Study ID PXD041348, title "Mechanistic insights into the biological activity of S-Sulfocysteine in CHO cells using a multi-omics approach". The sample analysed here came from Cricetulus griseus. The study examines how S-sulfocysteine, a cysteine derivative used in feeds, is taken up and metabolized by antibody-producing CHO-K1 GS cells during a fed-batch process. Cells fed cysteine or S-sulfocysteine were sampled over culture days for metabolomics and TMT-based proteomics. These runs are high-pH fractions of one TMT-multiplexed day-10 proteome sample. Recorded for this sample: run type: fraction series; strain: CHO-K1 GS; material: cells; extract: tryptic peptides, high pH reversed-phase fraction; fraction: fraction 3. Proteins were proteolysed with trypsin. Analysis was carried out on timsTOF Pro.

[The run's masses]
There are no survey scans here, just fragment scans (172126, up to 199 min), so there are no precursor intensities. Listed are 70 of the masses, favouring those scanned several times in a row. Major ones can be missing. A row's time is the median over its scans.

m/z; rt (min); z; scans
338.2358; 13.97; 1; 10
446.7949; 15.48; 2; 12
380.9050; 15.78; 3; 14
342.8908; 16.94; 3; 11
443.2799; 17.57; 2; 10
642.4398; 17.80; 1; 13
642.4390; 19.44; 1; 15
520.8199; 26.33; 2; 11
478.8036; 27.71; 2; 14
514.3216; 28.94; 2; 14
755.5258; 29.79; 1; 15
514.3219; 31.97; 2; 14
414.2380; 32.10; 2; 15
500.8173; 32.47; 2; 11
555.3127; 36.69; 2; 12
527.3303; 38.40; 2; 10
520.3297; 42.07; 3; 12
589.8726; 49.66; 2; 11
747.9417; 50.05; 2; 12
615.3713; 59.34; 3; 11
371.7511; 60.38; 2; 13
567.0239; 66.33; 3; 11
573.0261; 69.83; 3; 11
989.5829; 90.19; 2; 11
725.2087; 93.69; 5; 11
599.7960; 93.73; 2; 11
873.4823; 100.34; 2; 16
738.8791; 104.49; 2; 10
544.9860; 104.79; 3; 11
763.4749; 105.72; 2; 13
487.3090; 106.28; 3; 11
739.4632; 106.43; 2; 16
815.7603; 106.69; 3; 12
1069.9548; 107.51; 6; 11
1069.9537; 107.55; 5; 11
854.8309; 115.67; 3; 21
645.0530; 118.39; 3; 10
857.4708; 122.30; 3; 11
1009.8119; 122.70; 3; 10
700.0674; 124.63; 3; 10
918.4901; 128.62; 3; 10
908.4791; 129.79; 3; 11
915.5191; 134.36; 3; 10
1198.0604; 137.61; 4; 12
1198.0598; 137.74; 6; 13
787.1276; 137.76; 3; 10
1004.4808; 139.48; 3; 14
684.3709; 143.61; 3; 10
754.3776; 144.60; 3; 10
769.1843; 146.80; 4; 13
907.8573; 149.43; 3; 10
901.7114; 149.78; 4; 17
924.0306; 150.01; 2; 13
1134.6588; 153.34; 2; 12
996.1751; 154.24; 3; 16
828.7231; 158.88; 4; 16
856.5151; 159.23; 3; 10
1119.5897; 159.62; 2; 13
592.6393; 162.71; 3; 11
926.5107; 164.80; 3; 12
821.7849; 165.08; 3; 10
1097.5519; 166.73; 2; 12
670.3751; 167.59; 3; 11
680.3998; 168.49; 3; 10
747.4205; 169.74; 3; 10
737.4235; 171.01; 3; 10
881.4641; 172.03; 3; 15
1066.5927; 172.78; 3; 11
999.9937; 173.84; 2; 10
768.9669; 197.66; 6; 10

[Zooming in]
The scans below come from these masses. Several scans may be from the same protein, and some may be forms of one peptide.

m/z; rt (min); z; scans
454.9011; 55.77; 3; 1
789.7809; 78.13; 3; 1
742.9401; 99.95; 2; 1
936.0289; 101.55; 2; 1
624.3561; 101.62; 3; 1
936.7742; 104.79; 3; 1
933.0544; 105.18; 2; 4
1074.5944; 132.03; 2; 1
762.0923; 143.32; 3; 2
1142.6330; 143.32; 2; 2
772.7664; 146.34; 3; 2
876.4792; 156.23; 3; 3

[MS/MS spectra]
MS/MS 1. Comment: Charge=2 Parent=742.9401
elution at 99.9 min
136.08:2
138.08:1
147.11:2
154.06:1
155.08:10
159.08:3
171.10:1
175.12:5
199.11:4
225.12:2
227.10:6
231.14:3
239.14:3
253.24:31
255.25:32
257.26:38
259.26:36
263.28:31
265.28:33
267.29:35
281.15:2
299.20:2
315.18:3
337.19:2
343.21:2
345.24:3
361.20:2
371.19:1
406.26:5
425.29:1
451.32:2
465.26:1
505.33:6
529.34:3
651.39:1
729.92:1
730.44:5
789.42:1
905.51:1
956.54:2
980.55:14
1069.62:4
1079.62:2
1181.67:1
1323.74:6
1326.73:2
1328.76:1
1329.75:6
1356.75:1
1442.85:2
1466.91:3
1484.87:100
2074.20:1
Possible peptides:
- [+304.2071]-TVPGAPELLQR (90%)
Marked peaks: 175.12 is y(1); 529.34 is y(4); 980.55 is y(9); 1079.62 is y(10); 406.26 is b(1); 505.33 is b(2); 730.44 is b(5); 956.54 is b(7); 1069.62 is b(8); 1484.87 is precursor

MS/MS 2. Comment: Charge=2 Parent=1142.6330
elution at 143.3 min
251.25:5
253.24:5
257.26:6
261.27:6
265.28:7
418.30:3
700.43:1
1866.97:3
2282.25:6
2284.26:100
Possible peptides:
- [+304.2071]-LPGQPDAPGTVFVLGGEGLR (60%)
Marked peaks: 1866.97 is y(19); 418.30 is b(1); 700.43 is b(4); 2284.26 is precursor

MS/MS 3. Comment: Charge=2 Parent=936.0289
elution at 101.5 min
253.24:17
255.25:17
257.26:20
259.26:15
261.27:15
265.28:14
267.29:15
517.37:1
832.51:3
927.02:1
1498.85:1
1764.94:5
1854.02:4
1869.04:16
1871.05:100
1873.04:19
Possible peptides:
- [+304.2071]-VITVDGNIC[+57.0215]SGK[+304.2071] (60%)
Marked peaks: 517.37 is b(2); 832.51 is b(5); 927.02 is precursor-H2O 2+; 1871.05 is precursor

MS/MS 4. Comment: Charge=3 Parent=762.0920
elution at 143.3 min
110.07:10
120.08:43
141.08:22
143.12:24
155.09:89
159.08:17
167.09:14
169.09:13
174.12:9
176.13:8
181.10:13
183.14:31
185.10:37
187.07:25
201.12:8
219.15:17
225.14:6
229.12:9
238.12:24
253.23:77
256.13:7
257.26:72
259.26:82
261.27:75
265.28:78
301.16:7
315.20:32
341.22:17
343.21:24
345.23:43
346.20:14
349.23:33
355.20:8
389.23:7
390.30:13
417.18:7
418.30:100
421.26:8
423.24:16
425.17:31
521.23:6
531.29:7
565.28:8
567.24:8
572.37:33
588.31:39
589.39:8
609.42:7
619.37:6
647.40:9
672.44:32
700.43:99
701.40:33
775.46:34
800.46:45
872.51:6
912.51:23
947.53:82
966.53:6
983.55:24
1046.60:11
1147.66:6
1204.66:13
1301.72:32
Possible peptides:
- [+304.2071]-LPGQPDAPGTVFVLGGEGLR (99%)
Marked peaks: 345.23 is y(3); 531.29 is y(5); 588.31 is y(6); 701.40 is y(7); 800.46 is y(8); 947.53 is y(9); 1046.60 is y(10); 1147.66 is y(11); 1204.66 is y(12); 1301.72 is y(13); 418.30 is b(1); 572.37 is b(3); 700.43 is b(4); 912.51 is b(6); 983.55 is b(7); 229.12 is y(4)-NH3 2+; 966.53 is b(7)-NH3; 390.30 is a(1); 672.44 is a(4); 256.13 is internal PGT; 355.20 is internal PGTV; 120.08 is F immonium

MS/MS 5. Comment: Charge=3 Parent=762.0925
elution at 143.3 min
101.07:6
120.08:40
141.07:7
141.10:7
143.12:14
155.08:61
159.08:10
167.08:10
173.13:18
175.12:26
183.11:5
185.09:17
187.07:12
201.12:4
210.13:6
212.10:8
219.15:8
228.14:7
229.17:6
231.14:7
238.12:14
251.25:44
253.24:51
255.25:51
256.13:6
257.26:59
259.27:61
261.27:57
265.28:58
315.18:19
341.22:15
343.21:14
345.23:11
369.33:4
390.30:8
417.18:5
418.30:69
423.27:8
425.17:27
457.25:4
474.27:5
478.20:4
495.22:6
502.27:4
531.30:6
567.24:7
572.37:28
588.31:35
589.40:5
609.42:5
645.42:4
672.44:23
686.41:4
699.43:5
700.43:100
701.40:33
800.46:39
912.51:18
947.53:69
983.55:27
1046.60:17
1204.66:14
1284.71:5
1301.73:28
Same precursor as scan 4 and at about the same time. The peaks in common include that scan's y(5), y(6), y(7), y(8), y(9), y(10), y(12) and y(13).
Possible peptides:
- [+304.2071]-LPGQPDAPGTVFVLGGEGLR (99%)
Marked peaks: 175.12 is y(1); 345.23 is y(3); 474.27 is y(4); 531.30 is y(5); 588.31 is y(6); 701.40 is y(7); 800.46 is y(8); 947.53 is y(9); 1046.60 is y(10); 1204.66 is y(12); 1301.73 is y(13); 418.30 is b(1); 572.37 is b(3); 700.43 is b(4); 912.51 is b(6); 983.55 is b(7); 1284.71 is y(13)-NH3; 390.30 is a(1); 672.44 is a(4); 155.08 is internal PG; 159.08 is internal GT; 173.13 is internal TV-CO; 183.11 is internal TV-H2O; 187.07 is internal DA; 201.12 is internal TV; 228.14 is internal LGG; 238.12 is internal PGT-H2O; 256.13 is internal PGT; 495.22 is internal PGQPD; 502.27 is internal PGTVF; 101.07 is Q immonium; 120.08 is F immonium

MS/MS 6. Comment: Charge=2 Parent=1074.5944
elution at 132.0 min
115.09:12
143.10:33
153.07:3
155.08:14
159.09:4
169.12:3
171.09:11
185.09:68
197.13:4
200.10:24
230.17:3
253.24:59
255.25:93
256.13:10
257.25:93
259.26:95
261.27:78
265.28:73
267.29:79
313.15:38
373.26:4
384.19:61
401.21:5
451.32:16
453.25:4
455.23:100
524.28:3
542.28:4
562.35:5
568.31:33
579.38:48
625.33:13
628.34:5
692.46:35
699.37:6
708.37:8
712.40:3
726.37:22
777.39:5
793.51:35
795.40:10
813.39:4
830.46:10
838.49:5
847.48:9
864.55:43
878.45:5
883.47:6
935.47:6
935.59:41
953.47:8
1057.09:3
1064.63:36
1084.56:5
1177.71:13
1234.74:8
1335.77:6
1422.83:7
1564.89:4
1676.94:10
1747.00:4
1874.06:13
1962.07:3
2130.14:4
Possible peptides:
- [+42.0106]-AAAGAALGTSTGLEAATLQK[+304.2071] (99%)
Marked peaks: 451.32 is y(1); 579.38 is y(2); 692.46 is y(3); 793.51 is y(4); 864.55 is y(5); 935.59 is y(6); 1064.63 is y(7); 1177.71 is y(8); 1234.74 is y(9); 1335.77 is y(10); 1422.83 is y(11); 847.48 is y(14) 2+; 185.09 is b(2); 256.13 is b(3); 313.15 is b(4); 384.19 is b(5); 455.23 is b(6); 568.31 is b(7); 625.33 is b(8); 726.37 is b(9); 1084.56 is b(13); 562.35 is y(2)-NH3; 1676.94 is y(14)-NH3; 838.49 is y(14)-H2O 2+; 1747.00 is y(15)-H2O; 708.37 is b(9)-H2O; 795.40 is b(10)-H2O; 953.47 is b(12)-H2O; 200.10 is internal AAG; 401.21 is internal TGLE

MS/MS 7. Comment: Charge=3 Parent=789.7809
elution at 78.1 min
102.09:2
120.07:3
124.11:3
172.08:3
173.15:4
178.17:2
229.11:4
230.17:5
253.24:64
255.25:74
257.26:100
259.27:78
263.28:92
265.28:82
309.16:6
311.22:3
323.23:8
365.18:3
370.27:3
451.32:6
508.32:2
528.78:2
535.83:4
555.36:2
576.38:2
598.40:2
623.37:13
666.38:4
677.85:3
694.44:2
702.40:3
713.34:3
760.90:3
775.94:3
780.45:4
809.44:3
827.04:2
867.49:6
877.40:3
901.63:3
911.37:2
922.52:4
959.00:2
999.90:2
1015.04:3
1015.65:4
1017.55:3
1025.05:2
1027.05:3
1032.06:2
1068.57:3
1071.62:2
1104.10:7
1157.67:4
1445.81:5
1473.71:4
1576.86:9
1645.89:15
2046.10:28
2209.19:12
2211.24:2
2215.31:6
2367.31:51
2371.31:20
Possible peptides:
- [+304.2071]-K[+304.2071]YNPGYNAEVGDK[+304.2071] (90%)
Marked peaks: 451.32 is y(1); 623.37 is y(3); 922.52 is y(6); 666.38 is b(6) 2+; 1445.81 is b(7); 1645.89 is b(9); 959.00 is b(12) 2+; 2367.31 is precursor

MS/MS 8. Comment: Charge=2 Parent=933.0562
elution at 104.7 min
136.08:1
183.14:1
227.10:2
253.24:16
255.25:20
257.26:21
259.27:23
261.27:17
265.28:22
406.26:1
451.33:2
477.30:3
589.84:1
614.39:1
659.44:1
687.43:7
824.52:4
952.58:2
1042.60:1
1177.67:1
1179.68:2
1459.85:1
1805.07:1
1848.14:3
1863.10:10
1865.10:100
Possible peptides:
- [+304.2071]-TAPIPEQPLYK[+304.2071] (90%)
Marked peaks: 614.39 is y(2); 824.52 is y(4); 952.58 is y(5); 589.84 is y(7) 2+; 1459.85 is y(10); 406.26 is b(1); 477.30 is b(2); 687.43 is b(4); 659.44 is a(4); 1865.10 is precursor; 136.08 is Y immonium

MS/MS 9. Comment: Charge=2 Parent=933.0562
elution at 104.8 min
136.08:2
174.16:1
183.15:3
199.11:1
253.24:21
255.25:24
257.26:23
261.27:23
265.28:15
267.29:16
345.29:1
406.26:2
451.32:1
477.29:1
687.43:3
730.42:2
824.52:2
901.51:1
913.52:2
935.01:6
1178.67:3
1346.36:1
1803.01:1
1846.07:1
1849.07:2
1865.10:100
Same precursor as scan 8 and at about the same time. Shared peaks include that scan's b(1), b(2), b(4) and y(4).
Possible peptides:
- [+304.2071]-TAPIPEQPLYK[+304.2071] (90%)
Marked peaks: 451.32 is y(1); 824.52 is y(4); 1178.67 is y(7); 730.42 is y(10) 2+; 406.26 is b(1); 477.29 is b(2); 687.43 is b(4); 913.52 is b(6); 1865.10 is precursor; 136.08 is Y immonium

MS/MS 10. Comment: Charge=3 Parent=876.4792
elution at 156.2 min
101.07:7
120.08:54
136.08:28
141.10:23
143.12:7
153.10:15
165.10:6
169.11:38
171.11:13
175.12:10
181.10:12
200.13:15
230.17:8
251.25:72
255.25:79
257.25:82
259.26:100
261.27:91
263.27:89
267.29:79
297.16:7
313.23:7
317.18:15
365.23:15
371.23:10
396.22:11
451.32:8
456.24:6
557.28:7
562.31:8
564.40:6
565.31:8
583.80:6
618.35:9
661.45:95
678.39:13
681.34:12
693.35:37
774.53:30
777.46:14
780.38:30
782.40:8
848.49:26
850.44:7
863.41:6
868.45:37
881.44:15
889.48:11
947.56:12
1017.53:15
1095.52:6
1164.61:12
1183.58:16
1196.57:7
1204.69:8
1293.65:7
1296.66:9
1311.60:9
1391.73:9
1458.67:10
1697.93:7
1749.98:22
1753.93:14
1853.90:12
Possible peptides:
- [+304.2071]-EC[+57.0215]SVTSDLDFPAQVIPLK[+304.2071] (95%)
Marked peaks: 451.32 is y(1); 564.40 is y(2); 661.45 is y(3); 774.53 is y(4); 780.38 is b(4); 881.44 is b(5); 1196.57 is b(8); 1311.60 is b(9); 1458.67 is b(10); 1853.90 is b(14); 863.41 is b(5)-H2O; 101.07 is Q immonium; 120.08 is F immonium
Probable co-eluting peptide: [+304.2071]-QGQYSPM[+15.9949]AIEEQVAVIYAGVR, charge 3, m/z 877.12; its peaks: 175.12 is y(1); 565.31 is y(5); 618.35 is b(3); 678.39 is y(6); 777.46 is y(7); 848.49 is y(8); 868.45 is b(5); 947.56 is y(9); 1183.58 is b(8)

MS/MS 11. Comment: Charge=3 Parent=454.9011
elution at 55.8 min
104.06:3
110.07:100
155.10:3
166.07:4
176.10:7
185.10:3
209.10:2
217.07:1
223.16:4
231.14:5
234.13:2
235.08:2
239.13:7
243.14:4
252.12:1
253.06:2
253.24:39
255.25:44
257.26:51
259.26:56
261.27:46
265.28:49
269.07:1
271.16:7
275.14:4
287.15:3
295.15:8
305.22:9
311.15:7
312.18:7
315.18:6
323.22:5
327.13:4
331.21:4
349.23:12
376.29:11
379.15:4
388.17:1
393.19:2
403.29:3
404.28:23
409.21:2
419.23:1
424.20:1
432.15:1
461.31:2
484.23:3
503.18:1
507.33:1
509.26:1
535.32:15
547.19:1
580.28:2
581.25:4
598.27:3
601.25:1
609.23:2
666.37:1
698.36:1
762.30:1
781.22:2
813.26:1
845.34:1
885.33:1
Possible peptides:
- [+304.2071]-VMMVNGDHR (98%)
Marked peaks: 312.18 is y(2); 484.23 is y(4); 598.27 is y(5); 404.28 is b(1); 535.32 is b(2); 666.37 is b(3); 295.15 is y(2)-NH3; 581.25 is y(5)-NH3; 376.29 is a(1); 507.33 is a(2); 104.06 is M immonium; 110.07 is H immonium; 305.22 is tag ion

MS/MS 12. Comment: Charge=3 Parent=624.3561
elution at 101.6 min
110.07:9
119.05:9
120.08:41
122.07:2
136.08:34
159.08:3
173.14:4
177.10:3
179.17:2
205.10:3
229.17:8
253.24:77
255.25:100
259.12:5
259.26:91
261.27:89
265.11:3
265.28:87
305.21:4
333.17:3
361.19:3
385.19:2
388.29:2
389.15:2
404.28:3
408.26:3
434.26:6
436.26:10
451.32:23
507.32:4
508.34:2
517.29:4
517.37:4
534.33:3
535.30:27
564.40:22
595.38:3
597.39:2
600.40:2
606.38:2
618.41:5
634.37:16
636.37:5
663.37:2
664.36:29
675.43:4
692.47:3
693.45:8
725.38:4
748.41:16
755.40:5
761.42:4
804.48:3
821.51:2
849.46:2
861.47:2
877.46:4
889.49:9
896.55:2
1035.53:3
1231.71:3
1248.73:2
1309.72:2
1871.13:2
Possible peptides:
- [+304.2071]-VITVDGNIC[+57.0215]SGK[+304.2071] (90%)
Marked peaks: 451.32 is y(1); 508.34 is y(2); 595.38 is y(3); 755.40 is y(4); 404.28 is b(1); 517.37 is b(2); 618.41 is b(3); 725.38 is y(11)-H2O 2+; 600.40 is b(3)-H2O; 305.21 is tag ion
Probable co-eluting peptide: [+304.2071]-ETVNETGFQLK[+304.2071], charge 3, m/z 625.35; its peaks: 535.30 is b(2); 564.40 is y(2); 634.37 is b(3); 692.47 is y(3); 748.41 is b(4); 877.46 is b(5); 896.55 is y(5); 1035.53 is b(7)

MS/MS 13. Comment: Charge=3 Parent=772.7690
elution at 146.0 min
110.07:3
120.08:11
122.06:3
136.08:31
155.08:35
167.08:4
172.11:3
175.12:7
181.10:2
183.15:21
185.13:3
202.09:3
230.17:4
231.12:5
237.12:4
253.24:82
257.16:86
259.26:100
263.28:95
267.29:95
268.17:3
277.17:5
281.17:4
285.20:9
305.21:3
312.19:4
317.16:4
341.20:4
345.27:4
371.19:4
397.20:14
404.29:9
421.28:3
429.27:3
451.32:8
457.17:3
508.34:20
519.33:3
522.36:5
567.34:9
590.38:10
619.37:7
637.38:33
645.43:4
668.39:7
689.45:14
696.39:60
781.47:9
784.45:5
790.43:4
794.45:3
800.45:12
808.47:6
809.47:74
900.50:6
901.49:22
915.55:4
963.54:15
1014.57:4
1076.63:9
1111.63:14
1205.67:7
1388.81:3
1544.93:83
Possible peptides:
- [+304.2071]-VYEIPGLEPITYEGK[+304.2071] (99%)
Marked peaks: 451.32 is y(1); 508.34 is y(2); 637.38 is y(3); 800.45 is y(4); 901.49 is y(5); 1014.57 is y(6); 1111.63 is y(7); 404.29 is b(1); 567.34 is b(2); 696.39 is b(3); 809.47 is b(4); 963.54 is b(6); 1076.63 is b(7); 1205.67 is b(8); 619.37 is y(3)-H2O; 668.39 is a(3); 781.47 is a(4); 268.17 is internal IPG; 312.19 is internal PIT; 397.20 is internal EIPG; 136.08 is Y immonium; 305.21 is tag ion

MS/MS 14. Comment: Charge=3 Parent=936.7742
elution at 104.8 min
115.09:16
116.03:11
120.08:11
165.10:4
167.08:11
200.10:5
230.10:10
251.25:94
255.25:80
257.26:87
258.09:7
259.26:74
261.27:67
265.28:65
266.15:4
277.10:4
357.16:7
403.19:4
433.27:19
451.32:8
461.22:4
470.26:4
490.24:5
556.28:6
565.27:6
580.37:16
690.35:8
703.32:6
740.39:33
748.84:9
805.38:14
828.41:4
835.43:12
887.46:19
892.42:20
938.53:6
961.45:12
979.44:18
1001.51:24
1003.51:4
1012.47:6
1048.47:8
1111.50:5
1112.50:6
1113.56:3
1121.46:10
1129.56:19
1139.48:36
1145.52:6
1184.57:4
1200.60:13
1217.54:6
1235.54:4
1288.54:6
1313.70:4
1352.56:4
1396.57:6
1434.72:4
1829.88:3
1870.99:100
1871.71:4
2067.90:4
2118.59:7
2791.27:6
Possible peptides:
- [+304.2071]-QPC[+57.0215]DSSC[+57.0215]PC[+57.0215]VIAQNFC[+57.0215]EK[+304.2071] (99%)
Marked peaks: 451.32 is y(1); 580.37 is y(2); 740.39 is y(3); 887.46 is y(4); 1001.51 is y(5); 1129.56 is y(6); 565.27 is y(6) 2+; 1200.60 is y(7); 1313.70 is y(8); 835.43 is y(11) 2+; 1829.88 is y(12); 433.27 is b(1); 690.35 is b(3); 805.38 is b(4); 892.42 is b(5); 979.44 is b(6); 1139.48 is b(7); 1396.57 is b(9); 556.28 is y(6)-H2O 2+; 961.45 is b(6)-H2O; 1121.46 is b(7)-H2O; 357.16 is internal PC[+57.0215]V; 120.08 is F immonium

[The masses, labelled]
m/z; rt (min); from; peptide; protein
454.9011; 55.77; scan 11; [+304.2071]-VMMVNGDHR; Ezh2
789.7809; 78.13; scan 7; [+304.2071]-K[+304.2071]YNPGYNAEVGDK[+304.2071]; NADH dehydrogenase [ubiquinone] 1 alpha subcomplex subunit 10, mitochondrial (G3H4S4)
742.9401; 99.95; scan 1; [+304.2071]-TVPGAPELLQR; Pdxp
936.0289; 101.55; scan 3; [+304.2071]-VITVDGNIC[+57.0215]SGK[+304.2071] (uncertain); NADH dehydrogenase [ubiquinone] 1 alpha subcomplex subunit 10, mitochondrial (G3H4S4), if the peptide is right
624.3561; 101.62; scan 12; [+304.2071]-VITVDGNIC[+57.0215]SGK[+304.2071]; NADH dehydrogenase [ubiquinone] 1 alpha subcomplex subunit 10, mitochondrial (G3H4S4)
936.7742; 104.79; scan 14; [+304.2071]-QPC[+57.0215]DSSC[+57.0215]PC[+57.0215]VIAQNFC[+57.0215]EK[+304.2071]; Ezh2
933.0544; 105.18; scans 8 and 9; [+304.2071]-TAPIPEQPLYK[+304.2071]; 39S ribosomal protein L37, mitochondrial (G3GTL7)
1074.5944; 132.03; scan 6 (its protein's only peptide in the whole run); [+42.0106]-AAAGAALGTSTGLEAATLQK[+304.2071]; Mzt2b (rests on one peptide)
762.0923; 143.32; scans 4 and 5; [+304.2071]-LPGQPDAPGTVFVLGGEGLR; Pdxp
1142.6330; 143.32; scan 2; [+304.2071]-LPGQPDAPGTVFVLGGEGLR (uncertain); Pdxp, if the peptide is right
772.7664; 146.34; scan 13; [+304.2071]-VYEIPGLEPITYEGK[+304.2071]; 39S ribosomal protein L37, mitochondrial (G3GTL7)
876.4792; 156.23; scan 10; [+304.2071]-EC[+57.0215]SVTSDLDFPAQVIPLK[+304.2071]; Ezh2

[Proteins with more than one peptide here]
- Scans 1, 4 and 5: 2 peptides of Chronophin (Pdxp, A0A3L7I513). These scans cover residues 36-46 and 100-119 of its 293 residues. Scan 2 may belong here too.
- Scans 7 and 12: 2 peptides of NADH dehydrogenase [ubiquinone] 1 alpha subcomplex subunit 10, mitochondrial (I79_005285, G3H4S4). These scans cover residues 24-35 and 303-315 of its 320 residues. Scan 3 may belong here too.
- Scans 8, 9 and 13: 2 peptides of 39S ribosomal protein L37, mitochondrial (I79_001002, G3GTL7). These scans cover residues 49-63 and 90-100 of its 441 residues.
- Scans 10, 11 and 14: 3 peptides of Histone-lysine N-methyltransferase EZH2 (Ezh2, A0A9J7J921). These scans cover residues 82-99, 533-550 and 704-712 of its 751 residues.